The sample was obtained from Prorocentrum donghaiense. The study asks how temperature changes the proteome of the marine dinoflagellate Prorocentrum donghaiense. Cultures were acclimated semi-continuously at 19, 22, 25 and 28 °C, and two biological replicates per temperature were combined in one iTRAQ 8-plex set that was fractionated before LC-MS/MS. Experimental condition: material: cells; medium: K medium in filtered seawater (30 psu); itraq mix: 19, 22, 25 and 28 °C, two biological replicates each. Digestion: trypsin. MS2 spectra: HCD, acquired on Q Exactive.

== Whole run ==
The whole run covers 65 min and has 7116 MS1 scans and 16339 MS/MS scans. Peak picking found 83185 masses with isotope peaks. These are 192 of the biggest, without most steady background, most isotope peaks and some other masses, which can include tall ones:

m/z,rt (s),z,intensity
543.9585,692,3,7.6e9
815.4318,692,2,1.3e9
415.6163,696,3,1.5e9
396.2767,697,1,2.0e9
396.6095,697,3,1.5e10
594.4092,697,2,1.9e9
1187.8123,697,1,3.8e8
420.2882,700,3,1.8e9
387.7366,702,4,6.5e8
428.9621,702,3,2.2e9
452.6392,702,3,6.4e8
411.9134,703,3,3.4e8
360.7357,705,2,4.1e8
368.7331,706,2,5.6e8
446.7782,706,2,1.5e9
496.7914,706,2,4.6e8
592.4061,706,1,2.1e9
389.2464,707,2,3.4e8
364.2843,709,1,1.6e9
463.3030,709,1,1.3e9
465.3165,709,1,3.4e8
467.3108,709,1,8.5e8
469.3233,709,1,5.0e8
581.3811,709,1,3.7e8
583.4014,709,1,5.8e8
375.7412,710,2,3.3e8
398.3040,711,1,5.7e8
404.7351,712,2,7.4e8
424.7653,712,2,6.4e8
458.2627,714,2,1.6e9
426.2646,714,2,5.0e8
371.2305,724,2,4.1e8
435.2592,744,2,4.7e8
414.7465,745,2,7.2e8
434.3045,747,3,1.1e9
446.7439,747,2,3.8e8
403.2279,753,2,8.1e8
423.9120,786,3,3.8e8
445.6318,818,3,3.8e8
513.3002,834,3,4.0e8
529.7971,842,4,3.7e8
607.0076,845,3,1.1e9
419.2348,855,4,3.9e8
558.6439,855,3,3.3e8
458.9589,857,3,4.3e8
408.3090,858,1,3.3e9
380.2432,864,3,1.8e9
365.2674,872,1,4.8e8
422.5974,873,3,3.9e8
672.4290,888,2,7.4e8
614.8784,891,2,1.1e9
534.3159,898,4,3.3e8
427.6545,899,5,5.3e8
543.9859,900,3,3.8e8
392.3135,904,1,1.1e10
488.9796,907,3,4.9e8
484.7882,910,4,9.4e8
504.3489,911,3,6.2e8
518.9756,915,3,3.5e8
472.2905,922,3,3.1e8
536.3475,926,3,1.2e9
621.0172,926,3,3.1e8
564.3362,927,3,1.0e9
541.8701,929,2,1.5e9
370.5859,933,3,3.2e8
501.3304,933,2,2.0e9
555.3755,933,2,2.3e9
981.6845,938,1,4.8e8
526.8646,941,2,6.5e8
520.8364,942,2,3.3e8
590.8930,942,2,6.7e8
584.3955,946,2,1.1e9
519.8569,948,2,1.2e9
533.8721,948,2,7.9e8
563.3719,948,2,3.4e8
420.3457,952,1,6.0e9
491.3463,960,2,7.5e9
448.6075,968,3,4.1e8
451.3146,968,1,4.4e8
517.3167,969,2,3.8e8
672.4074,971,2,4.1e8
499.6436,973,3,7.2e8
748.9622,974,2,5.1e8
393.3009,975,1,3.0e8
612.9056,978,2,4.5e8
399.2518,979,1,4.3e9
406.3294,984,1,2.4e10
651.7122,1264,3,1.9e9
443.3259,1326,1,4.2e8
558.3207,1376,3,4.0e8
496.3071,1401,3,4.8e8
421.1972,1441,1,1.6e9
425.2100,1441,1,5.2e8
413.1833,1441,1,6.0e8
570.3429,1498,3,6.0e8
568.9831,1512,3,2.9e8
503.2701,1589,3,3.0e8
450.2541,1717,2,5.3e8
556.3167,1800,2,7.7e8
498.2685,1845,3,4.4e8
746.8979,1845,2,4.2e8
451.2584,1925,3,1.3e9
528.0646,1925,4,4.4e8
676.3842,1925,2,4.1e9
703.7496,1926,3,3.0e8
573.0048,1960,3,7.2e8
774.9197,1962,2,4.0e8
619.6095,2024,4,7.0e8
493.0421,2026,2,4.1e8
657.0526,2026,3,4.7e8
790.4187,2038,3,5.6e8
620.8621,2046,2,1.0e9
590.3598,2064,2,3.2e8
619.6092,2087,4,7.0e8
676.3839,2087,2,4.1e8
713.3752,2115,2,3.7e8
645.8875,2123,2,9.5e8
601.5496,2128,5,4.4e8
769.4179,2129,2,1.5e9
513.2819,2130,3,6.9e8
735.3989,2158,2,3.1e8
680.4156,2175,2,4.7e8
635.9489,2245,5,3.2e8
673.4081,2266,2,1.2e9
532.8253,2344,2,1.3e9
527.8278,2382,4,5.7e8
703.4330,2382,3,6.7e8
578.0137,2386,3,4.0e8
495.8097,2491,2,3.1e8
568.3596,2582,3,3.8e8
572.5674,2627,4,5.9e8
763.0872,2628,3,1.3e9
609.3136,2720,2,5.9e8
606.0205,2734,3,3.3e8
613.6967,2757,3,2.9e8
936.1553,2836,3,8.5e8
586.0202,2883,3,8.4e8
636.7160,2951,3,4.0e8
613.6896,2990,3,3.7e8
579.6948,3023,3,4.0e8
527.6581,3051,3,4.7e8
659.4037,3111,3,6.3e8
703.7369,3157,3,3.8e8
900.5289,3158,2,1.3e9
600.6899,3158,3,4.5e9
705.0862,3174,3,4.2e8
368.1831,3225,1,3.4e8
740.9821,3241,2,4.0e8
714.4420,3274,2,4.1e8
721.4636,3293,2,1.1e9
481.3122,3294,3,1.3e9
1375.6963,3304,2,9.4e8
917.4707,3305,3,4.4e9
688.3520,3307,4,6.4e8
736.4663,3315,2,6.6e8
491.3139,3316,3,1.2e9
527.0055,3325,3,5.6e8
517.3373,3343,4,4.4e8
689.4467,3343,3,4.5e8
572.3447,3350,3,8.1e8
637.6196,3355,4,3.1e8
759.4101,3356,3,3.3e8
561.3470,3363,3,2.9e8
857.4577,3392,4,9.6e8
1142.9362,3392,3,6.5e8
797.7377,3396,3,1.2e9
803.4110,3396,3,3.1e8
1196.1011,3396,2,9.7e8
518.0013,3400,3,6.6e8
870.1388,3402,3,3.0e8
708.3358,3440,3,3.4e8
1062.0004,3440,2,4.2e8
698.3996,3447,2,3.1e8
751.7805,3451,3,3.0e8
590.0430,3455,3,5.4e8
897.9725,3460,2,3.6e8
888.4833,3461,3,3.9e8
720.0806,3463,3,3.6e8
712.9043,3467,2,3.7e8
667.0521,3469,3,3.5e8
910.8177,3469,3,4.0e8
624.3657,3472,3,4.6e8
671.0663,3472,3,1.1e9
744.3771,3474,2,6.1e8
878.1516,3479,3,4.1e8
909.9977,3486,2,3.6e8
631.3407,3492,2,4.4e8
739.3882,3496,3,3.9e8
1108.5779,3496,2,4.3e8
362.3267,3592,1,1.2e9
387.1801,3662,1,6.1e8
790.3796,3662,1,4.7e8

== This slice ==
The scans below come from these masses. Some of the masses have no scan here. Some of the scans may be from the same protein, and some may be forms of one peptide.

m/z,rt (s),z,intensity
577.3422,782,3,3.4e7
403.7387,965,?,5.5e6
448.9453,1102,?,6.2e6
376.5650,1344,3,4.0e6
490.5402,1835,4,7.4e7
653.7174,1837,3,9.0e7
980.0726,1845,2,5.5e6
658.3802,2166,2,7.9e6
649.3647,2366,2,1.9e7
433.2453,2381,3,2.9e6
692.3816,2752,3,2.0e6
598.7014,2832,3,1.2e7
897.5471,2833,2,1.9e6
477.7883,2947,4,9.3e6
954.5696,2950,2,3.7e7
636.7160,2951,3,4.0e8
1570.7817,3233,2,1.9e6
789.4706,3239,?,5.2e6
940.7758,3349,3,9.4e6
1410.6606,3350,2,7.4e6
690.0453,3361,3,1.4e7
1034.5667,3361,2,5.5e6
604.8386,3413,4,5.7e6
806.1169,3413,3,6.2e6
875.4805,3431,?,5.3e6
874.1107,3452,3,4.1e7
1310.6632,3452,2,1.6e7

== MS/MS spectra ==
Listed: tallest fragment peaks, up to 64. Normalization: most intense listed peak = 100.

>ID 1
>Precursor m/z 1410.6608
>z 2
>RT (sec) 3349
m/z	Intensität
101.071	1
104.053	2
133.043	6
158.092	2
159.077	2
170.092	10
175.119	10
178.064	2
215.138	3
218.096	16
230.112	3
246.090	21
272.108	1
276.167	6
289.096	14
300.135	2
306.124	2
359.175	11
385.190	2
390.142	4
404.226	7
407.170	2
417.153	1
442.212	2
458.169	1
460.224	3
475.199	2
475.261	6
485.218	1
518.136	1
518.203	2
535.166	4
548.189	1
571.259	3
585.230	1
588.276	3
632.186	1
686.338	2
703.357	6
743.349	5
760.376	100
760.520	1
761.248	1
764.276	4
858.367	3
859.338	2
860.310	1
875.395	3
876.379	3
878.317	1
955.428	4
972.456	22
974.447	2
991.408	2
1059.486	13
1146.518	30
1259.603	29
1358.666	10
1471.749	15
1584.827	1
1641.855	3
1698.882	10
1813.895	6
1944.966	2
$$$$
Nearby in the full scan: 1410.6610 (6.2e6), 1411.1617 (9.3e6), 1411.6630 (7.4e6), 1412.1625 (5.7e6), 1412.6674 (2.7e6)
Peak assignments:
m/z 175.119: y1 +R
m/z 276.167: y2 +T
m/z 404.226: y3 +Q
m/z 475.261: y4 +A
m/z 703.357: y6 +PM
m/z 760.376: y7 +G
m/z 875.395: y8 +D
m/z 972.456: y9 +P
m/z 1059.486: y10 +S
m/z 1146.518: y11 +S
m/z 1259.603: y12 +I
m/z 1358.666: y13 +V
m/z 1471.749: y14 +L
m/z 1584.827: y15 +I
m/z 1641.855: y16 +G
m/z 1698.882: y17 +G
m/z 1813.895: y18 +D
m/z 1944.966: y19 +M
m/z 246.090: b2 +NM
m/z 359.175: b3 +I
m/z 460.224: b4 +T
m/z 588.276: b6 +GA
m/z 876.379: b8 +C[Carbamidomethyl]Q
m/z 158.092: y1-NH3
m/z 686.338: y6-NH3
m/z 743.349: y7-NH3
m/z 955.428: y9-NH3
m/z 442.212: b4-H2O
m/z 571.259: b6-NH3
m/z 858.367: b8-H2O
m/z 859.338: b8-NH3
m/z 218.096: a2
m/z 159.077: int. TG
m/z 215.138: int. IT
m/z 230.112: int. QT
m/z 289.096: int. C[Carbamidomethyl]Q
m/z 300.135: int. PMA
m/z 390.142: int. TGAC[Carbamidomethyl]
m/z 417.153: int. GAC[Carbamidomethyl]Q
m/z 535.166: int. C[Carbamidomethyl]QMD
m/z 101.071: Imm-Q
m/z 104.053: Imm-M
m/z 133.043: Imm-C(cam)
First choice: NMITGAC[Carbamidomethyl]QMDGGILVISSPDGPMAQTR
Certainty: 99%

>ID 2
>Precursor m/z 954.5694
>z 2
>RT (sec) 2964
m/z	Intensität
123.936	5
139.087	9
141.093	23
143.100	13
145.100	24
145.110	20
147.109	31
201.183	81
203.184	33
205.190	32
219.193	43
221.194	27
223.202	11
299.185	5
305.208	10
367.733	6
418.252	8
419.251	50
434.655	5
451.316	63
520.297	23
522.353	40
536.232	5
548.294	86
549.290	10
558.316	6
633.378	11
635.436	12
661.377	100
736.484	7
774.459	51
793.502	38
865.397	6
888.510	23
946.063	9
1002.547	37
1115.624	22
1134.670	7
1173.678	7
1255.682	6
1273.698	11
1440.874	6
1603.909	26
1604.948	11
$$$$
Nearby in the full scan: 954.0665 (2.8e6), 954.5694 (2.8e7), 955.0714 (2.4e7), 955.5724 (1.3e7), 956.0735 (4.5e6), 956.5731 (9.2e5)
Peak assignments:
m/z 451.316: y1 +K[iTRAQ8plex]
m/z 522.353: y2 +A
m/z 635.436: y3 +I
m/z 736.484: y4 +T
m/z 793.502: y5 +G
m/z 1134.670: y8 +NNL
m/z 419.251: b1 +[iTRAQ8plex]-N
m/z 548.294: b2 +E
m/z 661.377: b3 +L
m/z 774.459: b4 +I
m/z 888.510: b5 +N
m/z 1002.547: b6 +N
m/z 1115.624: b7 +L
m/z 1273.698: b9 +GT
m/z 1255.682: b9-H2O
m/z 520.297: a2
m/z 633.378: a3
m/z 946.063: precursor-NH3^2
m/z 305.208: tag ion
First choice: [iTRAQ8plex]-NELINNLGTIAK[iTRAQ8plex]
Certainty: 99%

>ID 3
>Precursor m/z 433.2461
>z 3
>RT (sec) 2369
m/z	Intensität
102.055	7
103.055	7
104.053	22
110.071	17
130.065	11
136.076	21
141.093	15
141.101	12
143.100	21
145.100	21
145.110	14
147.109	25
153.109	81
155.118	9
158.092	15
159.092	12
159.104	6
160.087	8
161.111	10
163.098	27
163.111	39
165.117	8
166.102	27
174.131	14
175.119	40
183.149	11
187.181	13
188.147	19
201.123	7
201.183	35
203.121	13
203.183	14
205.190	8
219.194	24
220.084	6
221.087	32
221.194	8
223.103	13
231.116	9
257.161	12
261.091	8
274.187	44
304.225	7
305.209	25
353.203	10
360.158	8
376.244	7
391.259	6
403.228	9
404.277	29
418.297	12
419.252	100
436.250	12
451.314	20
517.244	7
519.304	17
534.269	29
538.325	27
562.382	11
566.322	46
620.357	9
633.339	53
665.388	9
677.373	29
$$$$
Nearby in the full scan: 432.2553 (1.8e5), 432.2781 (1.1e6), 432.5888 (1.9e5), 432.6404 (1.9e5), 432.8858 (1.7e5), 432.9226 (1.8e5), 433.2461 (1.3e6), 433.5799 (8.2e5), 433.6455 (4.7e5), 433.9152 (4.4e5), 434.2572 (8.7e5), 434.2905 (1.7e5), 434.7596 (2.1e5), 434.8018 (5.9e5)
Peak assignments:
m/z 175.119: y1 +R
m/z 274.187: y2 +V
m/z 403.228: y3 +E
m/z 534.269: y4 +M
m/z 633.339: y5 +V
m/z 419.252: b1 +[iTRAQ8plex]-N
m/z 566.322: b2 +F
m/z 665.388: b3 +V
m/z 158.092: y1-NH3
m/z 257.161: y2-NH3
m/z 517.244: y4-NH3
m/z 391.259: a1
m/z 538.325: a2
m/z 360.158: int. VME
m/z 102.055: Imm-E
m/z 104.053: Imm-M
m/z 305.209: tag ion
First choice: [iTRAQ8plex]-NFVVMEVR
Certainty: 99%

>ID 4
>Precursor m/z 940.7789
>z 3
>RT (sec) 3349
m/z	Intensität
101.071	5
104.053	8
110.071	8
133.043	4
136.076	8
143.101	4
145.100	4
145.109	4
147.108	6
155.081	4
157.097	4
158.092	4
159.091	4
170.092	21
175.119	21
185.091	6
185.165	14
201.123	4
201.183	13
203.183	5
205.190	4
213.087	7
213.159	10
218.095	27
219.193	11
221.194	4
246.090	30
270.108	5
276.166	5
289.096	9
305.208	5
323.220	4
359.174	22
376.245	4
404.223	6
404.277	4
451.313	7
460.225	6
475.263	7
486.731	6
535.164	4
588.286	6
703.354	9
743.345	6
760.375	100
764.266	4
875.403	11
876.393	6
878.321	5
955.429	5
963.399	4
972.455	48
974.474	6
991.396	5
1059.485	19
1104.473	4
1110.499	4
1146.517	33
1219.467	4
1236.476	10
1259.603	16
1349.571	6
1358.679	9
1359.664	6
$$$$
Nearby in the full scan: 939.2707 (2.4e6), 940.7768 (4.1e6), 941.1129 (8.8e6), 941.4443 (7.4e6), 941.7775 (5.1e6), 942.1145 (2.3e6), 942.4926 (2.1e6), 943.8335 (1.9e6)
The same neutral mass as scan 1, in a different charge state and at about the same time. Recurring here: that scan's y6, y7, y8, y9, y10, y11, y12 and y13.
Peak assignments:
m/z 175.119: y1 +R
m/z 276.166: y2 +T
m/z 404.223: y3 +Q
m/z 475.263: y4 +A
m/z 703.354: y6 +PM
m/z 760.375: y7 +G
m/z 875.403: y8 +D
m/z 972.455: y9 +P
m/z 486.731: y9^2
m/z 1059.485: y10 +S
m/z 1146.517: y11 +S
m/z 1259.603: y12 +I
m/z 1358.679: y13 +V
m/z 246.090: b2 +NM
m/z 359.174: b3 +I
m/z 460.225: b4 +T
m/z 588.286: b6 +GA
m/z 1236.476: b12
m/z 1349.571: b13 +I
m/z 158.092: y1-NH3
m/z 743.345: y7-NH3
m/z 955.429: y9-NH3
m/z 218.095: a2
m/z 155.081: int. GP
m/z 157.097: int. SP-CO
m/z 185.091: int. SP
m/z 185.165: int. LV-CO
m/z 201.123: int. IS
m/z 213.087: int. PD
m/z 213.159: int. LV
m/z 270.108: int. PDG
m/z 289.096: int. C[Carbamidomethyl]Q
m/z 535.164: int. C[Carbamidomethyl]QMD
m/z 101.071: Imm-Q
m/z 104.053: Imm-M
m/z 133.043: Imm-C(cam)
First choice: NMITGAC[Carbamidomethyl]QMDGGILVISSPDGPMAQTR
Certainty: 99%

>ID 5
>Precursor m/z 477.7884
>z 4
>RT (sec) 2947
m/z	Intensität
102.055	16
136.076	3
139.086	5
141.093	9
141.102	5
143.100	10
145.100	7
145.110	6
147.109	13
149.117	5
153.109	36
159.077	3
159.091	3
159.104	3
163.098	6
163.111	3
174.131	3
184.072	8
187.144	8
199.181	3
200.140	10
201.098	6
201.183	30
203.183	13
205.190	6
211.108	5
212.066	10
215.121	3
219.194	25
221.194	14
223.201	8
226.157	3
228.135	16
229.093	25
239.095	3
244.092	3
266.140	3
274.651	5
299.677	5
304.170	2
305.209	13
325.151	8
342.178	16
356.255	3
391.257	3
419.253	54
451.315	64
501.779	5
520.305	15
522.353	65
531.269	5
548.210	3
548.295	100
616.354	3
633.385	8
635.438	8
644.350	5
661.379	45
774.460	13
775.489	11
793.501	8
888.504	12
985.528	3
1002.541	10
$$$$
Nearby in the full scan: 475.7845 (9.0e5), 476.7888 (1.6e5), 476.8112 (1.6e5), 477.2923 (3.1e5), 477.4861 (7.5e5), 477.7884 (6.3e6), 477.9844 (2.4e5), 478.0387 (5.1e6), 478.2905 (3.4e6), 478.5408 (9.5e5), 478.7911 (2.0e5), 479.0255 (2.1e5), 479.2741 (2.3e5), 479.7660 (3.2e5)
Same neutral mass as scan 2, in a different charge state and at about the same time. Recurring here: that scan's b3, b4, b5, b6, y1, y2, y3 and y5.
Peak assignments:
m/z 451.315: y1 +K[iTRAQ8plex]
m/z 522.353: y2 +A
m/z 635.438: y3 +I
m/z 793.501: y5 +GT
m/z 419.253: b1 +[iTRAQ8plex]-N
m/z 548.295: b2 +E
m/z 661.379: b3 +L
m/z 774.460: b4 +I
m/z 888.504: b5 +N
m/z 1002.541: b6 +N
m/z 775.489: y5-H2O
m/z 531.269: b2-NH3
m/z 644.350: b3-NH3
m/z 985.528: b6-NH3
m/z 391.257: a1
m/z 520.305: a2
m/z 633.385: a3
m/z 159.077: int. GT
m/z 200.140: int. IN-CO
m/z 201.098: int. NN-CO
m/z 228.135: int. IN
m/z 229.093: int. NN
m/z 342.178: int. INN
m/z 102.055: Imm-E
m/z 305.209: tag ion
First choice: [iTRAQ8plex]-NELINNLGTIAK[iTRAQ8plex]
Certainty: 99%

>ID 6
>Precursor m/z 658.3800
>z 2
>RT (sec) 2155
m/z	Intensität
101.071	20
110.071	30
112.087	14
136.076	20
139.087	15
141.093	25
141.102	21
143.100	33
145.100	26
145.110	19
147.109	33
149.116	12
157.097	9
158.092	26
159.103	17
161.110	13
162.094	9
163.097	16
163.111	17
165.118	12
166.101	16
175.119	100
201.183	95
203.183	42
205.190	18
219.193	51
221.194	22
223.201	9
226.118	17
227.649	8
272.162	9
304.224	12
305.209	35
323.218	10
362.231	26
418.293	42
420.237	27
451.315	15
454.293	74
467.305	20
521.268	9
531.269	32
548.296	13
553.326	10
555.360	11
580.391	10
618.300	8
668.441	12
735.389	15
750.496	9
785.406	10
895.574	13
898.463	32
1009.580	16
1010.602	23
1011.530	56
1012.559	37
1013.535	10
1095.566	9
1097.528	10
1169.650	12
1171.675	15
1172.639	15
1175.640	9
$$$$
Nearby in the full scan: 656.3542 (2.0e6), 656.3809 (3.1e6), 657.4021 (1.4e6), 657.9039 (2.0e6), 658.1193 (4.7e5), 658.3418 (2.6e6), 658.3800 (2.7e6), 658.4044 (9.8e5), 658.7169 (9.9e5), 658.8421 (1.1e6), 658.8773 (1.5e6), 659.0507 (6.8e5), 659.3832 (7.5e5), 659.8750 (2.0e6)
Peak assignments:
m/z 175.119: y1 +R
m/z 521.268: y5
m/z 735.389: y7 +TI
m/z 898.463: y8 +Y
m/z 418.293: b1 +[iTRAQ8plex]-L
m/z 158.092: y1-NH3
m/z 112.087: Imm-R-NH3
m/z 136.076: Imm-Y
First choice: [iTRAQ8plex]-LYTIASSTR
Certainty: 65%
Other contenders: something else (35%)

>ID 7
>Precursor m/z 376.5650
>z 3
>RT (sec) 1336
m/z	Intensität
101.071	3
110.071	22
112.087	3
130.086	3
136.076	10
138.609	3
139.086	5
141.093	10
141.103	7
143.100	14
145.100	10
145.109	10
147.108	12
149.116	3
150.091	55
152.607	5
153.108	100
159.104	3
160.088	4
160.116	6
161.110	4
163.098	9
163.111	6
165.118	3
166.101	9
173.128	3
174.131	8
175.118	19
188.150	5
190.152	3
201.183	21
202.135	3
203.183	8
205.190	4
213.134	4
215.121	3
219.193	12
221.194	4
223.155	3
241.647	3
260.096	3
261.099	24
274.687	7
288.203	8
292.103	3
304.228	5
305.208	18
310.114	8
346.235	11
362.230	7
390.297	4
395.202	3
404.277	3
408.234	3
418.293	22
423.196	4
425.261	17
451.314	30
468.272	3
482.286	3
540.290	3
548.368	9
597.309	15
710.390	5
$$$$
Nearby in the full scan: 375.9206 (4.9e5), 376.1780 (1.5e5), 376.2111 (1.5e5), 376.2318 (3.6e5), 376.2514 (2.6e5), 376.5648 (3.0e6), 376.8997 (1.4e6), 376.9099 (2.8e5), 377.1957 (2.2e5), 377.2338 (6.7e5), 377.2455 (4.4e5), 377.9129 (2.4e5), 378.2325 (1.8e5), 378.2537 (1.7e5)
Peak assignments:
m/z 175.118: y1 +R
m/z 288.203: y2 +L
m/z 425.261: y3 +H
m/z 213.134: y3^2
m/z 540.290: y4 +D
m/z 597.309: y5 +G
m/z 710.390: y6 +L
m/z 418.293: b1 +[iTRAQ8plex]-I
m/z 408.234: y3-NH3
m/z 390.297: a1
m/z 110.071: Imm-H
m/z 112.087: Imm-R-NH3
First choice: [iTRAQ8plex]-ILGDHLR
Certainty: 95%

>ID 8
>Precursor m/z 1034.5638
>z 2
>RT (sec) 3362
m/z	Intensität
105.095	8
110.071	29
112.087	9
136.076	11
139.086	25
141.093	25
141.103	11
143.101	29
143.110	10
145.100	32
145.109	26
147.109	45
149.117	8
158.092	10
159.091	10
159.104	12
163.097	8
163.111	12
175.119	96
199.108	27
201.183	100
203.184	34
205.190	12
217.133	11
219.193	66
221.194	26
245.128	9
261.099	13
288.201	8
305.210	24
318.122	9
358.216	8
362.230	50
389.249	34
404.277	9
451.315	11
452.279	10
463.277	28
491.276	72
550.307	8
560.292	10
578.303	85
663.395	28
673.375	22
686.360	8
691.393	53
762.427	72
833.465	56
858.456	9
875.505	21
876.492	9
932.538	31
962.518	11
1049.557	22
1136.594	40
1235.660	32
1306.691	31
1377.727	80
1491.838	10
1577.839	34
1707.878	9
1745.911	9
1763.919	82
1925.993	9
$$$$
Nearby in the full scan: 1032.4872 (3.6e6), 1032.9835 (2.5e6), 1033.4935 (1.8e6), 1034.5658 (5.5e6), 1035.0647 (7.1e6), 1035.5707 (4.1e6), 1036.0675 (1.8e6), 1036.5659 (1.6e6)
Peak assignments:
m/z 175.119: y1 +R
m/z 288.201: y2 +L
m/z 389.249: y3 +T
m/z 875.505: y7
m/z 962.518: y8 +S
m/z 1049.557: y9 +S
m/z 1136.594: y10 +S
m/z 1235.660: y11 +V
m/z 1306.691: y12 +A
m/z 1377.727: y13 +A
m/z 1577.839: y15 +SI
m/z 362.230: b1 +[iTRAQ8plex]-G
m/z 491.276: b2 +E
m/z 578.303: b3 +S
m/z 691.393: b4 +I
m/z 762.427: b5 +A
m/z 833.465: b6 +A
m/z 932.538: b7 +V
m/z 158.092: y1-NH3
m/z 858.456: y7-NH3
m/z 560.292: b3-H2O
m/z 673.375: b4-H2O
m/z 463.277: a2
m/z 550.307: a3
m/z 663.395: a4
m/z 217.133: int. PF-CO
m/z 245.128: int. PF
m/z 112.087: Imm-R-NH3
m/z 305.210: tag ion
First choice: [iTRAQ8plex]-GESIAAVSSSPFLETLR
Certainty: 99%

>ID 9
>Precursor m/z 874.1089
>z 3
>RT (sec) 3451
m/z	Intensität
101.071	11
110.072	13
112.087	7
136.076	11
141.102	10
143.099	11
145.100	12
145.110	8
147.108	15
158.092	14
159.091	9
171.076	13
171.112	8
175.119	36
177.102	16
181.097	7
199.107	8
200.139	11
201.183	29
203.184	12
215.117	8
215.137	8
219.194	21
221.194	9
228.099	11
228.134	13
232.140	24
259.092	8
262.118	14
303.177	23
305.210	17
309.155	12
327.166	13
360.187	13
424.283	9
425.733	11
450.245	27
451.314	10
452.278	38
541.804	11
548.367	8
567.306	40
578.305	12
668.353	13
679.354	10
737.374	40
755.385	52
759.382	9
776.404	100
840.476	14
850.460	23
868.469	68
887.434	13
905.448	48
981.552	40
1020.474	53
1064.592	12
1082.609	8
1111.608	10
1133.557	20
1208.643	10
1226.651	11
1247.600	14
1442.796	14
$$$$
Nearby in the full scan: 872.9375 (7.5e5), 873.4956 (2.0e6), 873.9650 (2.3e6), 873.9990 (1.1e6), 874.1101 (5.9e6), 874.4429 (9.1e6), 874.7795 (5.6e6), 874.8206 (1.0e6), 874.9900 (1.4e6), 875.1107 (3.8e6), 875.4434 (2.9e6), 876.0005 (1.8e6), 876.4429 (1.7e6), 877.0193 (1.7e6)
Peak assignments:
m/z 175.119: y1 +R
m/z 232.140: y2 +G
m/z 303.177: y3 +A
m/z 450.245: y4 +F
m/z 578.305: y5 +Q
m/z 679.354: y6 +T
m/z 776.404: y7 +P
m/z 905.448: y8 +E
m/z 1020.474: y9 +D
m/z 1133.557: y10 +L
m/z 1247.600: y11 +N
m/z 452.278: b1 +[iTRAQ8plex]-F
m/z 567.306: b2 +D
m/z 668.353: b3 +T
m/z 755.385: b4 +S
m/z 868.469: b5 +L
m/z 981.552: b6 +L
m/z 1082.609: b7 +T
m/z 1226.651: b9 +SG
m/z 158.092: y1-NH3
m/z 215.117: y2-NH3
m/z 759.382: y7-NH3
m/z 887.434: y8-H2O
m/z 737.374: b4-H2O
m/z 850.460: b5-H2O
m/z 1064.592: b7-H2O
m/z 1208.643: b9-H2O
m/z 424.283: a1
m/z 840.476: a5
m/z 171.112: int. PT-CO
m/z 181.097: int. PT-H2O
m/z 199.107: int. PT
m/z 200.139: int. NL-CO
m/z 215.137: int. LT
m/z 228.134: int. NL
m/z 262.118: int. FN
m/z 309.155: int. PTQ-H2O
m/z 327.166: int. PTQ
m/z 101.071: Imm-Q
m/z 112.087: Imm-R-NH3
m/z 305.210: tag ion
First choice: [iTRAQ8plex]-FDTSLLTSGFNLDEPTQFAGR
Certainty: 99%

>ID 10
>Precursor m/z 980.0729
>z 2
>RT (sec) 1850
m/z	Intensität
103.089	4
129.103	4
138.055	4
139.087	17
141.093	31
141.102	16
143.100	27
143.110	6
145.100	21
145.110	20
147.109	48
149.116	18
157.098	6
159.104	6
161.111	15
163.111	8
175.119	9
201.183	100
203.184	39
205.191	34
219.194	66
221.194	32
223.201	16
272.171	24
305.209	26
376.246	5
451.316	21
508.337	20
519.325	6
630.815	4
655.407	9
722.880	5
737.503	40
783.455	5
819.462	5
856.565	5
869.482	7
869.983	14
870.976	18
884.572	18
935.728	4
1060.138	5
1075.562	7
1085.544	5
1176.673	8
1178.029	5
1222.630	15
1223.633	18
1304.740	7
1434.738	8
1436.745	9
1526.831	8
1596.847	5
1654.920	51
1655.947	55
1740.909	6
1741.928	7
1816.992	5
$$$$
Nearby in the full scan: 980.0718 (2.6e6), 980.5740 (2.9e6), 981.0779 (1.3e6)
Peak assignments:
m/z 451.316: y1 +K[iTRAQ8plex]
m/z 508.337: y2 +G
m/z 655.407: y3 +F
m/z 783.455: y4 +Q
m/z 1075.562: y6 +YE
m/z 1222.630: y7 +F
m/z 737.503: b1 +[iTRAQ8plex]-K[iTRAQ8plex]
m/z 884.572: b2 +F
m/z 1176.673: b4 +YE
m/z 1304.740: b5 +Q
m/z 856.565: a2
m/z 305.209: tag ion
m/z 1223.633: y7 13C
First choice: [iTRAQ8plex]-K[iTRAQ8plex]FYEQFGK[iTRAQ8plex]
Certainty: 90%

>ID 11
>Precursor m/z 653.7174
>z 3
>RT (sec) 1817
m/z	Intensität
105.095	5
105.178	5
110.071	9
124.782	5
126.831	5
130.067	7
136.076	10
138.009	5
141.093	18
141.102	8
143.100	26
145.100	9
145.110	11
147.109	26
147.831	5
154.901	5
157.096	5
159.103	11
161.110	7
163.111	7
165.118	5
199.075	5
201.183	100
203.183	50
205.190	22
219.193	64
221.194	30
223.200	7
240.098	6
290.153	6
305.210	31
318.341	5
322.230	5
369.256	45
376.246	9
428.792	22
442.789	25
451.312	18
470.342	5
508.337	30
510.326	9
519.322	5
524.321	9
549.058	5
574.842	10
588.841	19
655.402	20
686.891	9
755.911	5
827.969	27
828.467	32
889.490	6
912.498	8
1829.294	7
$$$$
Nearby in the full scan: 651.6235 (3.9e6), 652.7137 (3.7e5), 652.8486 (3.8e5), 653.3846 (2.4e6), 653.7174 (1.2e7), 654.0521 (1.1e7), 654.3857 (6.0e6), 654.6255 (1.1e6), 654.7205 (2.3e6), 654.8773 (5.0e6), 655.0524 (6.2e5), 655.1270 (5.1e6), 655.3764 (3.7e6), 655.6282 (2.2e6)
Same neutral mass as scan 10, in a different charge state. Recurring here: scan 10's y1, y2 and y3.
Peak assignments:
m/z 451.312: y1 +K[iTRAQ8plex]
m/z 508.337: y2 +G
m/z 655.402: y3 +F
m/z 912.498: y5 +EQ
m/z 369.256: b1^2 +[iTRAQ8plex]-K[iTRAQ8plex]
m/z 442.789: b2^2 +F
m/z 524.321: b3^2 +Y
m/z 588.841: b4^2 +E
m/z 136.076: Imm-Y
m/z 305.210: tag ion
First choice: [iTRAQ8plex]-K[iTRAQ8plex]FYEQFGK[iTRAQ8plex]
Certainty: 99%

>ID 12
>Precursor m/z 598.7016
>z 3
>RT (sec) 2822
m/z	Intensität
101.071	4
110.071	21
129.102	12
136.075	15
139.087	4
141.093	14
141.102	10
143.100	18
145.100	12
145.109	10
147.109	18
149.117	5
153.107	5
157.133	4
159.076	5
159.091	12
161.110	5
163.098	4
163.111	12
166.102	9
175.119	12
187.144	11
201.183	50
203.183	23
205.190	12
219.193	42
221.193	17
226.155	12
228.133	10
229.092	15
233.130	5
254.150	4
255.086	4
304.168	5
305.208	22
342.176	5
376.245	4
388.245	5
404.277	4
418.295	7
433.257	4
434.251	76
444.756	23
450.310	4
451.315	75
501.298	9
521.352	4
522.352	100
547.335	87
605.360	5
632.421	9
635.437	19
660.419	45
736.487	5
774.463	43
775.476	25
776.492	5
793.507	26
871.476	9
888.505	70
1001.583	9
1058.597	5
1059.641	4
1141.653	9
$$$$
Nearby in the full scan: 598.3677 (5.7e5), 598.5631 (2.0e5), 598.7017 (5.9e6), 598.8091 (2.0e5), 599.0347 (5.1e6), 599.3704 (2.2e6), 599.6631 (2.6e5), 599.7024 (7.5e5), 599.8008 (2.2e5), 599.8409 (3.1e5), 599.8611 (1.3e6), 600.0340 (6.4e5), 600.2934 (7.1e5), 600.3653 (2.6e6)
Compared with scan 2, the neutral mass is about 114.04 Da lighter. The peaks in common include that scan's y1, y2, y3, y4 and y5. Shifted by that mass: scan 2's b2 to 434.251 (b1 here), b3 to 547.335 (b2 here), b4 to 660.419 (b3 here), b5 to 774.463 (b4 here), b6 to 888.505 (b5 here).
Peak assignments:
m/z 451.315: y1 +K[iTRAQ8plex]
m/z 522.352: y2 +A
m/z 635.437: y3 +I
m/z 736.487: y4 +T
m/z 793.507: y5 +G
m/z 434.251: b1 +[iTRAQ8plex]-E
m/z 547.335: b2 +L
m/z 660.419: b3 +I
m/z 774.463: b4 +N
m/z 888.505: b5 +N
m/z 1001.583: b6 +L
m/z 1058.597: b7 +G
m/z 388.245: y5-H2O^2
m/z 871.476: b5-NH3
m/z 1141.653: b8-H2O
m/z 632.421: a3
m/z 159.076: int. GT
m/z 228.133: int. IN
m/z 229.092: int. NN
m/z 342.176: int. INN
First choice: [iTRAQ8plex]-ELINNLGTIAK[iTRAQ8plex]
Certainty: 99%

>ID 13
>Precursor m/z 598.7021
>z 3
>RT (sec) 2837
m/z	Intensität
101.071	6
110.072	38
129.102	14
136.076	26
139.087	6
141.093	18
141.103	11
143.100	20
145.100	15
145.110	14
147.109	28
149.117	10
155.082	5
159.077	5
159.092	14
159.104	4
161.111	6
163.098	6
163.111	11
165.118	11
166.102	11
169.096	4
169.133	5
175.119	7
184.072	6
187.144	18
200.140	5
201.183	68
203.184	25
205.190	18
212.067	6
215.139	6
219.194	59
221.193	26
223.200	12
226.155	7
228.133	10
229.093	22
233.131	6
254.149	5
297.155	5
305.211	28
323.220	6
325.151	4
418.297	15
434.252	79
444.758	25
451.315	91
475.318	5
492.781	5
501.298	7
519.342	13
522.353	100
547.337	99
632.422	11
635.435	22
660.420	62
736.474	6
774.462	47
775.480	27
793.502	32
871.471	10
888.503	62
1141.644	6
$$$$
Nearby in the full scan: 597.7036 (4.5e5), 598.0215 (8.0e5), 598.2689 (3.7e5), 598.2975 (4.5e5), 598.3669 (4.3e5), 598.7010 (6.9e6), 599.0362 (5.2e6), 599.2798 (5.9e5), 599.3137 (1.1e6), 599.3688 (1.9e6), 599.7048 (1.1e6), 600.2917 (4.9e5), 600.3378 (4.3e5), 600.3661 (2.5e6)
Same precursor as scan 12 and at about the same time. The peaks in common include scan 12's b2, b3, b4, b5, y1, y2, y3 and y5.
Peak assignments:
m/z 451.315: y1 +K[iTRAQ8plex]
m/z 522.353: y2 +A
m/z 635.435: y3 +I
m/z 793.502: y5 +GT
m/z 434.252: b1 +[iTRAQ8plex]-E
m/z 547.337: b2 +L
m/z 660.420: b3 +I
m/z 774.462: b4 +N
m/z 888.503: b5 +N
m/z 871.471: b5-NH3
m/z 1141.644: b8-H2O
m/z 519.342: a2
m/z 632.422: a3
m/z 187.144: int. TI-CO
m/z 200.140: int. IN-CO
m/z 215.139: int. TI
m/z 228.133: int. IN
m/z 229.093: int. NN
m/z 305.211: tag ion
First choice: [iTRAQ8plex]-ELINNLGTIAK[iTRAQ8plex]
Certainty: 99%

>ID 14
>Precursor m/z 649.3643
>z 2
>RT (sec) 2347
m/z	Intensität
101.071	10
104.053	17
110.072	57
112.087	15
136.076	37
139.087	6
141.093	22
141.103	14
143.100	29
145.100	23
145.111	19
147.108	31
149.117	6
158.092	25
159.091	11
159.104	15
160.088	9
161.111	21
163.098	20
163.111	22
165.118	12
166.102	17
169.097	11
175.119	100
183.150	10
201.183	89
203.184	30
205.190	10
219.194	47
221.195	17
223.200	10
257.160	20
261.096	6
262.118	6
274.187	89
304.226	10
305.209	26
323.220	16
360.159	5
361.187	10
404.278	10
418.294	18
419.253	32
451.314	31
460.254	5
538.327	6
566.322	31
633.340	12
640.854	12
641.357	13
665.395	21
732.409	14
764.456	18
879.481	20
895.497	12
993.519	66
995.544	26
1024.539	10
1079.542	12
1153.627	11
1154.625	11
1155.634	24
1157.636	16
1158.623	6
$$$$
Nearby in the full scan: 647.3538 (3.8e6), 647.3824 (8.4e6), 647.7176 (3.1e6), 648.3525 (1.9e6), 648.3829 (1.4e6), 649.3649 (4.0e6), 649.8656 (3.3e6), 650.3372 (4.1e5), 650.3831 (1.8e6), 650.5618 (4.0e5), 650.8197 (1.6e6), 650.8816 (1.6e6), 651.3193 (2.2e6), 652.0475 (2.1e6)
Same neutral mass as scan 3, in a different charge state and at about the same time. Shared peaks include that scan's b1, b2, b3, y1, y2 and y5.
Peak assignments:
m/z 175.119: y1 +R
m/z 274.187: y2 +V
m/z 633.340: y5 +VME
m/z 732.409: y6 +V
m/z 879.481: y7 +F
m/z 419.253: b1 +[iTRAQ8plex]-N
m/z 566.322: b2 +F
m/z 665.395: b3 +V
m/z 764.456: b4 +V
m/z 895.497: b5 +M
m/z 1024.539: b6 +E
m/z 158.092: y1-NH3
m/z 257.160: y2-NH3
m/z 538.327: a2
m/z 640.854: precursor-NH3^2
m/z 360.159: int. VME
m/z 104.053: Imm-M
m/z 112.087: Imm-R-NH3
m/z 641.357: precursor-NH3^2 13C
First choice: [iTRAQ8plex]-NFVVMEVR
Certainty: 99%

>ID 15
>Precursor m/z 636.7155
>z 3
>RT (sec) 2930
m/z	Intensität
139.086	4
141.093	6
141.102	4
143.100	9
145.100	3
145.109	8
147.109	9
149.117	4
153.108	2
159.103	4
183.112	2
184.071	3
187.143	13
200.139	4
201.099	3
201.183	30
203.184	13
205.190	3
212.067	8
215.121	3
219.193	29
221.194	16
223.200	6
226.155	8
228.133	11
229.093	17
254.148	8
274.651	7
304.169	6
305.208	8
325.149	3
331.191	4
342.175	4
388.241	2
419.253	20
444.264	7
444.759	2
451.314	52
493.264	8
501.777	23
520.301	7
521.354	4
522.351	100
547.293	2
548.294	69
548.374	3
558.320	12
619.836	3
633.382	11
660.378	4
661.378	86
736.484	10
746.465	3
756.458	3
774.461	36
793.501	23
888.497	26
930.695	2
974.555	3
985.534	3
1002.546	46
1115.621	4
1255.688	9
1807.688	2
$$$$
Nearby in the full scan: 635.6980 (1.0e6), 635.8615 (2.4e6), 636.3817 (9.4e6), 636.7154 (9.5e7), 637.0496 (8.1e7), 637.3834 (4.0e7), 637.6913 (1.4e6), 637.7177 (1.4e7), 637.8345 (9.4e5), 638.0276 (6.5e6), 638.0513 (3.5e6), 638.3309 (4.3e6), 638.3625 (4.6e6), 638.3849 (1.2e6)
The same neutral mass as scan 5, at another charge and at about the same time. Shared peaks include that scan's b2, b3, b4, b5, b6, y1, y2 and y5.
Peak assignments:
m/z 451.314: y1 +K[iTRAQ8plex]
m/z 522.351: y2 +A
m/z 736.484: y4 +TI
m/z 793.501: y5 +G
m/z 419.253: b1 +[iTRAQ8plex]-N
m/z 548.294: b2 +E
m/z 661.378: b3 +L
m/z 774.461: b4 +I
m/z 888.497: b5 +N
m/z 1002.546: b6 +N
m/z 1115.621: b7 +L
m/z 1255.688: b9-H2O
m/z 520.301: a2
m/z 633.382: a3
m/z 746.465: a4
m/z 974.555: a6
m/z 200.139: int. IN-CO
m/z 228.133: int. IN
m/z 229.093: int. NN
m/z 342.175: int. INN
m/z 305.208: tag ion
First choice: [iTRAQ8plex]-NELINNLGTIAK[iTRAQ8plex]
Certainty: 99%

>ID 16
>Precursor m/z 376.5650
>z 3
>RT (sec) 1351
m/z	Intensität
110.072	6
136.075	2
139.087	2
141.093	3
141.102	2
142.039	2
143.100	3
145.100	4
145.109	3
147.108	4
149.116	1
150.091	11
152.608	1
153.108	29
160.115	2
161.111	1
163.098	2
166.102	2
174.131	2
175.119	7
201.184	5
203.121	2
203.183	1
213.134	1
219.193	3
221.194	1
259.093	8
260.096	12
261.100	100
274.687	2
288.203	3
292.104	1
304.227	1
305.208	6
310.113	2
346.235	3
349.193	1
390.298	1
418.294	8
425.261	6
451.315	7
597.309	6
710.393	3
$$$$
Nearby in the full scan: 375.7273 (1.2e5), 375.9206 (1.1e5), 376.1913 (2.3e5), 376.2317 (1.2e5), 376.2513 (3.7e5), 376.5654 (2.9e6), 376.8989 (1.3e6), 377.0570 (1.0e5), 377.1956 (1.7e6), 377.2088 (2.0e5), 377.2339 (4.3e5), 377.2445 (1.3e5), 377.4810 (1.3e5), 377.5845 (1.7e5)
Same precursor as scan 7 and at about the same time. Shared peaks include scan 7's b1, y1, y2, y3, y3^2, y5 and y6.
Peak assignments:
m/z 175.119: y1 +R
m/z 288.203: y2 +L
m/z 425.261: y3 +H
m/z 213.134: y3^2
m/z 597.309: y5 +GD
m/z 710.393: y6 +L
m/z 418.294: b1 +[iTRAQ8plex]-I
m/z 390.298: a1
m/z 110.072: Imm-H
First choice: [iTRAQ8plex]-ILGDHLR
Certainty: 75%
Other contenders: something else (25%)

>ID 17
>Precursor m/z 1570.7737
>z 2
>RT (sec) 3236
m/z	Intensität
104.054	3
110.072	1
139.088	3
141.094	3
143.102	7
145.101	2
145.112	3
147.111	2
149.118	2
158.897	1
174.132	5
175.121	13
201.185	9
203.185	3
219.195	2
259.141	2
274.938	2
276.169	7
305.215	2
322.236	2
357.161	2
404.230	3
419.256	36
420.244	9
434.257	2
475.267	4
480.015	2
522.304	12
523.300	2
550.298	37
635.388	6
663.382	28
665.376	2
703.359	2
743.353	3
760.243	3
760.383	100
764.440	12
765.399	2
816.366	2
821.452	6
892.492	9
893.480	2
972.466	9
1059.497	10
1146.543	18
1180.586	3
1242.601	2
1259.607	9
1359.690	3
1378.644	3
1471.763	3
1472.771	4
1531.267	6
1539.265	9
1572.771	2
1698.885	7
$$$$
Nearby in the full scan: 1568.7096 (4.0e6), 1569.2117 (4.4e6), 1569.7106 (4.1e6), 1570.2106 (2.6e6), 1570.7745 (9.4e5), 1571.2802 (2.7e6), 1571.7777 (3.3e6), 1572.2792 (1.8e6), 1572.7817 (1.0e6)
Compared with scan 4, the neutral mass is about 320.22 Da heavier. The peaks in common include that scan's y2, y3, y4, y6, y7, y9, y10 and y12.
Peak assignments:
m/z 175.121: y1 +R
m/z 276.169: y2 +T
m/z 404.230: y3 +Q
m/z 475.267: y4 +A
m/z 703.359: y6 +PM
m/z 760.383: y7 +G
m/z 972.466: y9 +PD
m/z 1059.497: y10 +S
m/z 1146.543: y11 +S
m/z 1259.607: y12 +I
m/z 1471.763: y14 +LV
m/z 1698.885: y17 +GGI
m/z 419.256: b1 +[iTRAQ8plex]-N
m/z 550.298: b2 +M
m/z 663.382: b3 +I
m/z 764.440: b4 +T
m/z 821.452: b5 +G
m/z 892.492: b6 +A
m/z 1180.586: b8 +C[Carbamidomethyl]Q
m/z 259.141: y2-NH3
m/z 743.353: y7-NH3
m/z 1242.601: y12-NH3
m/z 1378.644: b10-CH4SO
m/z 522.304: a2
m/z 635.388: a3
m/z 357.161: int. GPMA
m/z 104.054: Imm-M
m/z 305.215: tag ion
m/z 1472.771: y14 13C
First choice: [iTRAQ8plex]-NMITGAC[Carbamidomethyl]QM[Oxidation]DGGILVISSPDGPMAQTR
Certainty: 90%

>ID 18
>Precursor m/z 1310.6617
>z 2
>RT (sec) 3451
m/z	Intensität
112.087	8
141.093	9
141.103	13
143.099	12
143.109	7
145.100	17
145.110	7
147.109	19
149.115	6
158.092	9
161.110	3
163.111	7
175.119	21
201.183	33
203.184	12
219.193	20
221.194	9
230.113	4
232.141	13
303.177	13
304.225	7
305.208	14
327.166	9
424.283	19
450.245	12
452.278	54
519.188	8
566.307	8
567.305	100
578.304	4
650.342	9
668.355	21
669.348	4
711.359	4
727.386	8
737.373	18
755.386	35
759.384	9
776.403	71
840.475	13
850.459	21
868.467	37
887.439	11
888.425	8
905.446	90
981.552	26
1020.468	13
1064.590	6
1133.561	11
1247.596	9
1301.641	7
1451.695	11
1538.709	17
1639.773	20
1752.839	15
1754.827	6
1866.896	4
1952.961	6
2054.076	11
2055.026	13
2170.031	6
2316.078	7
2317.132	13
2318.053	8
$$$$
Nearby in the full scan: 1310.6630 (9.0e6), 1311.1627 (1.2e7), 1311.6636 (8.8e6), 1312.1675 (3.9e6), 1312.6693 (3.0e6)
The same neutral mass as scan 9, in a different charge state and at about the same time. Shared peaks include scan 9's y3, y4, y5, y7, y8, y9, y10 and y11.
Peak assignments:
m/z 175.119: y1 +R
m/z 232.141: y2 +G
m/z 303.177: y3 +A
m/z 450.245: y4 +F
m/z 578.304: y5 +Q
m/z 776.403: y7 +PT
m/z 905.446: y8 +E
m/z 1020.468: y9 +D
m/z 1133.561: y10 +L
m/z 1247.596: y11 +N
m/z 1451.695: y13 +GF
m/z 1538.709: y14 +S
m/z 1639.773: y15 +T
m/z 1752.839: y16 +L
m/z 1952.961: y18 +SL
m/z 452.278: b1 +[iTRAQ8plex]-F
m/z 567.305: b2 +D
m/z 668.355: b3 +T
m/z 755.386: b4 +S
m/z 868.467: b5 +L
m/z 981.552: b6 +L
m/z 158.092: y1-NH3
m/z 759.384: y7-NH3
m/z 887.439: y8-H2O
m/z 888.425: y8-NH3
m/z 650.342: b3-H2O
m/z 737.373: b4-H2O
m/z 850.459: b5-H2O
m/z 1064.590: b7-H2O
m/z 424.283: a1
m/z 727.386: a4
m/z 840.475: a5
m/z 1301.641: precursor-H2O^2
m/z 230.113: int. TQ
m/z 327.166: int. PTQ
m/z 112.087: Imm-R-NH3
First choice: [iTRAQ8plex]-FDTSLLTSGFNLDEPTQFAGR
Certainty: 99%

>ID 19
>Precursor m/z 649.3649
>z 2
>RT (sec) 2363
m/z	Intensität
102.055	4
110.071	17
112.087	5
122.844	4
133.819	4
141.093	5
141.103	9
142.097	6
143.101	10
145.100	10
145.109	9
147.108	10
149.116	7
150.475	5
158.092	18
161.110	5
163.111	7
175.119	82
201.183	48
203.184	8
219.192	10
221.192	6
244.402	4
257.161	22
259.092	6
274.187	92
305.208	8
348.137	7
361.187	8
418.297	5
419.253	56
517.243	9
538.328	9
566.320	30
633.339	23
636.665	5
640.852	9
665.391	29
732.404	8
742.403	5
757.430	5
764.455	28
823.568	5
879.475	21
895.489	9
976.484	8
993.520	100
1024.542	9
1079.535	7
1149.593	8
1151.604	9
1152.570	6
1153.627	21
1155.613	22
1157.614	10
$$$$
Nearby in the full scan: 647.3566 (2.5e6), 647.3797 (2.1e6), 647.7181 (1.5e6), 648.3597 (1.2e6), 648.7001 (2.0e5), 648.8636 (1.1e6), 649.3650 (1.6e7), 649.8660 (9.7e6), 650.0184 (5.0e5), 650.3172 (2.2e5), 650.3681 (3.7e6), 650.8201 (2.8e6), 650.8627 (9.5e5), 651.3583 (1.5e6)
The same precursor as scan 14 and at about the same time. Recurring here: scan 14's b4, b5, b6, y1, y2, y5, y6 and y7.
Peak assignments:
m/z 175.119: y1 +R
m/z 274.187: y2 +V
m/z 633.339: y5 +VME
m/z 732.404: y6 +V
m/z 879.475: y7 +F
m/z 419.253: b1 +[iTRAQ8plex]-N
m/z 566.320: b2 +F
m/z 665.391: b3 +V
m/z 764.455: b4 +V
m/z 895.489: b5 +M
m/z 1024.542: b6 +E
m/z 158.092: y1-NH3
m/z 257.161: y2-NH3
m/z 517.243: y4-NH3
m/z 538.328: a2
m/z 640.852: precursor-NH3^2
m/z 102.055: Imm-E
m/z 112.087: Imm-R-NH3
First choice: [iTRAQ8plex]-NFVVMEVR
Certainty: 99%

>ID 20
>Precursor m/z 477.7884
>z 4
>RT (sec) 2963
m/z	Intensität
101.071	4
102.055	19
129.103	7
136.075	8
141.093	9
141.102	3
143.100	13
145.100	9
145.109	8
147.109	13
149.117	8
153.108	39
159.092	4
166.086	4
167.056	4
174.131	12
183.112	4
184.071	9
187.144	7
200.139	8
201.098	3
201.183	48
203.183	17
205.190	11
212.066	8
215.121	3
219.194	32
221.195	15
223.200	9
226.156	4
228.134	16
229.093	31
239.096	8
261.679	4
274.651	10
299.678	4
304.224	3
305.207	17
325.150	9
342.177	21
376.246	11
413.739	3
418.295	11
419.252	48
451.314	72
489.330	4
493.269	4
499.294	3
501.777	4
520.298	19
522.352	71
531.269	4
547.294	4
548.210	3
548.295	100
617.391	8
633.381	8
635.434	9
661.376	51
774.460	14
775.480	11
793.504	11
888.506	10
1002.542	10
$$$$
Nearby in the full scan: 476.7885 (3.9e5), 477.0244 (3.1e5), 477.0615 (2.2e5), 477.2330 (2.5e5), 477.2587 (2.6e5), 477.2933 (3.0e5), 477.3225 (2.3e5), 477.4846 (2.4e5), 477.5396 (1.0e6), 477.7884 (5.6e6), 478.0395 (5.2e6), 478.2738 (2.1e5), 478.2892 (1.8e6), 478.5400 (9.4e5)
The same precursor as scan 5 and at about the same time. The peaks in common include that scan's b3, b4, b5, b6, y1, y2, y3 and y5.
Peak assignments:
m/z 451.314: y1 +K[iTRAQ8plex]
m/z 522.352: y2 +A
m/z 261.679: y2^2
m/z 635.434: y3 +I
m/z 793.504: y5 +GT
m/z 419.252: b1 +[iTRAQ8plex]-N
m/z 548.295: b2 +E
m/z 661.376: b3 +L
m/z 774.460: b4 +I
m/z 888.506: b5 +N
m/z 1002.542: b6 +N
m/z 775.480: y5-H2O
m/z 531.269: b2-NH3
m/z 520.298: a2
m/z 633.381: a3
m/z 200.139: int. IN-CO
m/z 201.098: int. NN-CO
m/z 228.134: int. IN
m/z 229.093: int. NN
m/z 342.177: int. INN
m/z 102.055: Imm-E
m/z 305.207: tag ion
First choice: [iTRAQ8plex]-NELINNLGTIAK[iTRAQ8plex]
Certainty: 99%

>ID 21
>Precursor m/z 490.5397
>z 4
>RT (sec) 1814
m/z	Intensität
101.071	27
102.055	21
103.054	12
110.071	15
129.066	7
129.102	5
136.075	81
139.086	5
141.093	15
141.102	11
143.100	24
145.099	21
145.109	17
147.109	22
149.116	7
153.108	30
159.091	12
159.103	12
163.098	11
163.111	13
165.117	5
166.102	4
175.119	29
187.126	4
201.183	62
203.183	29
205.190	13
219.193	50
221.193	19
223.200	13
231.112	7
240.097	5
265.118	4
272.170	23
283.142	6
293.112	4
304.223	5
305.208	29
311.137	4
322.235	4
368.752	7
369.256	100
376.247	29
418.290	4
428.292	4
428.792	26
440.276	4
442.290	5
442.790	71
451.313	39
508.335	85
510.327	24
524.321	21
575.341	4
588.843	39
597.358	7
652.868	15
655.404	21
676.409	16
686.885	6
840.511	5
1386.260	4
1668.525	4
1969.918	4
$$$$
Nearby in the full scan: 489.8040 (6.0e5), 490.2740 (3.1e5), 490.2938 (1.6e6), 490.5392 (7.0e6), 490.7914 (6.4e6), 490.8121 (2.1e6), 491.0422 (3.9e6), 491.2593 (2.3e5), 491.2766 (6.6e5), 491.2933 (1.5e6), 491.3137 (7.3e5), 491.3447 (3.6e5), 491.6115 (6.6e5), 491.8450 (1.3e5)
The same neutral mass as scan 11, at another charge and at about the same time. The peaks in common include that scan's b1^2, b2^2, b3^2, b4^2, y1, y2 and y3.
Peak assignments:
m/z 451.313: y1 +K[iTRAQ8plex]
m/z 508.335: y2 +G
m/z 655.404: y3 +F
m/z 369.256: b1^2 +[iTRAQ8plex]-K[iTRAQ8plex]
m/z 442.790: b2^2 +F
m/z 524.321: b3^2 +Y
m/z 588.843: b4^2 +E
m/z 652.868: b5^2 +Q
m/z 101.071: Imm-Q
m/z 102.055: Imm-E
m/z 136.075: Imm-Y
m/z 305.208: tag ion
First choice: [iTRAQ8plex]-K[iTRAQ8plex]FYEQFGK[iTRAQ8plex]
Certainty: 99%

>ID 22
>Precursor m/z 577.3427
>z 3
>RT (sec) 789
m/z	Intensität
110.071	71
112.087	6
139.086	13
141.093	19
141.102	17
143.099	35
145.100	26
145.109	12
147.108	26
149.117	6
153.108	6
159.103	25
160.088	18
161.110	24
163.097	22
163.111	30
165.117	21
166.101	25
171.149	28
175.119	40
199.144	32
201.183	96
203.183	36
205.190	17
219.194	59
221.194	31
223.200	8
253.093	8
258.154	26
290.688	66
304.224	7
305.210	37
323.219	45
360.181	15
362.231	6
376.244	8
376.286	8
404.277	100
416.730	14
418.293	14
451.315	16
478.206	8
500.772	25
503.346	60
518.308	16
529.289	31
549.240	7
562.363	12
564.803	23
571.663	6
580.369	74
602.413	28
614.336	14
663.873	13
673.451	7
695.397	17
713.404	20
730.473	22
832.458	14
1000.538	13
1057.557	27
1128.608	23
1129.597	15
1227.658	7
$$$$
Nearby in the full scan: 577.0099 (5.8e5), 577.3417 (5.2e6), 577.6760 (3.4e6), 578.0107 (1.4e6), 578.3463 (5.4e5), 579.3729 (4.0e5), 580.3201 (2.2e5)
Peak assignments:
m/z 175.119: y1 +R
m/z 1057.557: y9
m/z 529.289: y9^2
m/z 1128.608: y10 +A
m/z 564.803: y10^2
m/z 1227.658: y11 +V
m/z 614.336: y11^2
m/z 663.873: y12^2 +V
m/z 404.277: b1 +[iTRAQ8plex]-V
m/z 503.346: b2 +V
m/z 602.413: b3 +V
m/z 673.451: b4 +A
m/z 376.286: a1
m/z 571.663: precursor-NH3^3
m/z 112.087: Imm-R-NH3
m/z 305.210: tag ion
First choice: [iTRAQ8plex]-VVVARGGQIELER
Certainty: 30%
Other contenders: something else (70%)

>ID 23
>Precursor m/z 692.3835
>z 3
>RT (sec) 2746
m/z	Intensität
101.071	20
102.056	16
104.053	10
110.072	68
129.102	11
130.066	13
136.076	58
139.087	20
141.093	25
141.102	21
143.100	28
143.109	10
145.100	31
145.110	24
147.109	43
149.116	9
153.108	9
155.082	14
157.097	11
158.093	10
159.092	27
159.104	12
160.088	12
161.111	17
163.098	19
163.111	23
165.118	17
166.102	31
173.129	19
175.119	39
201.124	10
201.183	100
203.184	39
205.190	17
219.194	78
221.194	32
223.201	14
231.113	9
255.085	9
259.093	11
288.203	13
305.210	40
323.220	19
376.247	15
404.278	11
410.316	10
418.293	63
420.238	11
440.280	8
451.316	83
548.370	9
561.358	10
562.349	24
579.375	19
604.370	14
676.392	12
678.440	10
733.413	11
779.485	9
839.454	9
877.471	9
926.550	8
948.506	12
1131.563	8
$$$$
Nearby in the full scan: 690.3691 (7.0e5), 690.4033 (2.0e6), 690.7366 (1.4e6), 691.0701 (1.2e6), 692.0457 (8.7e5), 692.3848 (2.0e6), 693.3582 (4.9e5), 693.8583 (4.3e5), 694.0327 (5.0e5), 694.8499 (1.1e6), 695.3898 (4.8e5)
Peak assignments:
m/z 451.316: y1 +K[iTRAQ8plex]
m/z 579.375: y2 +Q
m/z 678.440: y3 +V
m/z 779.485: y4 +T
m/z 926.550: y5 +F
m/z 418.293: b1 +[iTRAQ8plex]-I
m/z 604.370: b2 +W
m/z 733.413: b3 +E
m/z 877.471: b5 +SG
m/z 948.506: b6 +A
m/z 561.358: y2-H2O
m/z 562.349: y2-NH3
m/z 1131.563: b9-H2O
m/z 101.071: Imm-Q
m/z 102.056: Imm-E
m/z 159.092: Imm-W
m/z 305.210: tag ion
First choice: [iTRAQ8plex]-IWESGAGGSFTVQK[iTRAQ8plex]
Certainty: 99%

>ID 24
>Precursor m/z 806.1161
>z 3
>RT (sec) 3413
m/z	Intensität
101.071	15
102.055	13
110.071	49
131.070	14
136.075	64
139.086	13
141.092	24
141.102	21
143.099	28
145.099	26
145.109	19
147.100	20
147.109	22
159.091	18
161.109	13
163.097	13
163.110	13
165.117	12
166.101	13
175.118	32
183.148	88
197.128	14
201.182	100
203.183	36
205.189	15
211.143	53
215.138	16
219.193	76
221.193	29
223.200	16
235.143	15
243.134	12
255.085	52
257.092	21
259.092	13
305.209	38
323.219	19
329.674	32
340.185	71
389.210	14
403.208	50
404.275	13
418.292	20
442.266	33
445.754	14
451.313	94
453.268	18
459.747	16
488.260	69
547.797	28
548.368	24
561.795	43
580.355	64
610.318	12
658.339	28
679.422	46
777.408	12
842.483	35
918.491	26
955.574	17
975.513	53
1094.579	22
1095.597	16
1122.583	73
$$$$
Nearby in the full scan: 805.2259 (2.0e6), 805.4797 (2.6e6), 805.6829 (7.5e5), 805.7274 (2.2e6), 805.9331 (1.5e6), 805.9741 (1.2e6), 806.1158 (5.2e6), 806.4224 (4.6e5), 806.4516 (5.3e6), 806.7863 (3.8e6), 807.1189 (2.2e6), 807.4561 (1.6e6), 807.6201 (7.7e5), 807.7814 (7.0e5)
Peak assignments:
m/z 451.313: y1 +K[iTRAQ8plex]
m/z 580.355: y2 +E
m/z 679.422: y3 +V
m/z 842.483: y4 +Y
m/z 955.574: y5 +L
m/z 442.266: b1 +[iTRAQ8plex]-H
m/z 658.339: b3 +SE
m/z 329.674: b3^2
m/z 403.208: b4^2 +F
m/z 918.491: b5 +I
m/z 459.747: b5^2
m/z 975.513: b6 +G
m/z 488.260: b6^2
m/z 1122.583: b7 +F
m/z 561.795: b7^2
m/z 610.318: b8^2 +P
m/z 1094.579: a7
m/z 183.148: int. PI-CO
m/z 211.143: int. PI
m/z 215.138: int. IE-CO
m/z 243.134: int. IE
m/z 340.185: int. PIE
m/z 453.268: int. PIEL
m/z 102.055: Imm-E
m/z 110.071: Imm-H
m/z 136.075: Imm-Y
m/z 305.209: tag ion
First choice: [iTRAQ8plex]-HSEFIGFPIELYVEK[iTRAQ8plex]
Certainty: 99%

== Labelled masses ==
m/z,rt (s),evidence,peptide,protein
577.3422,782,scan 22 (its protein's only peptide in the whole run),[iTRAQ8plex]-VVVARGGQIELER (only a guess),"C2 domain-containing protein (A0ABN9X3D1), if the peptide is right (rests on one peptide)"
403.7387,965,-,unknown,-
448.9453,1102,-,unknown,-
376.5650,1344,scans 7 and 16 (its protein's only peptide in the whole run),[iTRAQ8plex]-ILGDHLR,60S ribosomal protein L36 (A0ABN9XRC4) (rests on one peptide)
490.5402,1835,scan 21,[iTRAQ8plex]-K[iTRAQ8plex]FYEQFGK[iTRAQ8plex],Histidine kinase/HSP90-like ATPase domain-containing protein (A0ABN9QPX7)
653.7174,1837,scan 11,[iTRAQ8plex]-K[iTRAQ8plex]FYEQFGK[iTRAQ8plex],Histidine kinase/HSP90-like ATPase domain-containing protein (A0ABN9QPX7)
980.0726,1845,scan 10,[iTRAQ8plex]-K[iTRAQ8plex]FYEQFGK[iTRAQ8plex],Histidine kinase/HSP90-like ATPase domain-containing protein (A0ABN9QPX7)
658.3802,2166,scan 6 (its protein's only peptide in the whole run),[iTRAQ8plex]-LYTIASSTR (uncertain),"Nitric-oxide synthase (NADPH) (A0ABN9PVM4), if the peptide is right (rests on one peptide)"
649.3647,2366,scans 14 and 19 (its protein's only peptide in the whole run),[iTRAQ8plex]-NFVVMEVR,B30.2/SPRY domain-containing protein (A0ABN9SZ08) (rests on one peptide)
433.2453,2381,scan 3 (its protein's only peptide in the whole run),[iTRAQ8plex]-NFVVMEVR,B30.2/SPRY domain-containing protein (A0ABN9SZ08) (rests on one peptide)
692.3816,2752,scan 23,[iTRAQ8plex]-IWESGAGGSFTVQK[iTRAQ8plex],Histidine kinase/HSP90-like ATPase domain-containing protein (A0ABN9QPX7)
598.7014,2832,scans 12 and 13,[iTRAQ8plex]-ELINNLGTIAK[iTRAQ8plex],Histidine kinase/HSP90-like ATPase domain-containing protein (A0ABN9QPX7)
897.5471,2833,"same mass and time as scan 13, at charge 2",[iTRAQ8plex]-ELINNLGTIAK[iTRAQ8plex],Histidine kinase/HSP90-like ATPase domain-containing protein (A0ABN9QPX7)
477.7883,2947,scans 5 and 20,[iTRAQ8plex]-NELINNLGTIAK[iTRAQ8plex],Histidine kinase/HSP90-like ATPase domain-containing protein (A0ABN9QPX7)
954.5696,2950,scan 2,[iTRAQ8plex]-NELINNLGTIAK[iTRAQ8plex],Histidine kinase/HSP90-like ATPase domain-containing protein (A0ABN9QPX7)
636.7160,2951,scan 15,[iTRAQ8plex]-NELINNLGTIAK[iTRAQ8plex],Histidine kinase/HSP90-like ATPase domain-containing protein (A0ABN9QPX7)
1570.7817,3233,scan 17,[iTRAQ8plex]-NMITGAC[Carbamidomethyl]QM[Oxidation]DGGILVISSPDGPMAQTR,Elongation factor Tu (A0ABN9TR53)
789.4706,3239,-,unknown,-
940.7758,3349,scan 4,NMITGAC[Carbamidomethyl]QMDGGILVISSPDGPMAQTR,Elongation factor Tu (A0ABN9TR53)
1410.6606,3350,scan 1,NMITGAC[Carbamidomethyl]QMDGGILVISSPDGPMAQTR,Elongation factor Tu (A0ABN9TR53)
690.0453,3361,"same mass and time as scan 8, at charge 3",[iTRAQ8plex]-GESIAAVSSSPFLETLR,Histidine kinase/HSP90-like ATPase domain-containing protein (A0ABN9QPX7)
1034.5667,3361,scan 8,[iTRAQ8plex]-GESIAAVSSSPFLETLR,Histidine kinase/HSP90-like ATPase domain-containing protein (A0ABN9QPX7)
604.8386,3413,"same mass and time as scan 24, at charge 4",[iTRAQ8plex]-HSEFIGFPIELYVEK[iTRAQ8plex],Histidine kinase/HSP90-like ATPase domain-containing protein (A0ABN9QPX7)
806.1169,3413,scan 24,[iTRAQ8plex]-HSEFIGFPIELYVEK[iTRAQ8plex],Histidine kinase/HSP90-like ATPase domain-containing protein (A0ABN9QPX7)
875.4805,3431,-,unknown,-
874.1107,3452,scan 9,[iTRAQ8plex]-FDTSLLTSGFNLDEPTQFAGR,Histidine kinase/HSP90-like ATPase domain-containing protein (A0ABN9QPX7)
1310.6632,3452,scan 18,[iTRAQ8plex]-FDTSLLTSGFNLDEPTQFAGR,Histidine kinase/HSP90-like ATPase domain-containing protein (A0ABN9QPX7)

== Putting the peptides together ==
- Scans 2, 5, 8, 9, 10, 11, 12, 13, 15, 18, 20, 21, 23 and 24: 7 peptides of Histidine kinase/HSP90-like ATPase domain-containing protein (PCOR1329_LOCUS13902, A0ABN9QPX7, Prorocentrum cordatum). These scans cover residues 86-97, 146-159, 198-212, 415-422, 475-491 and 645-665 of its 709 residues.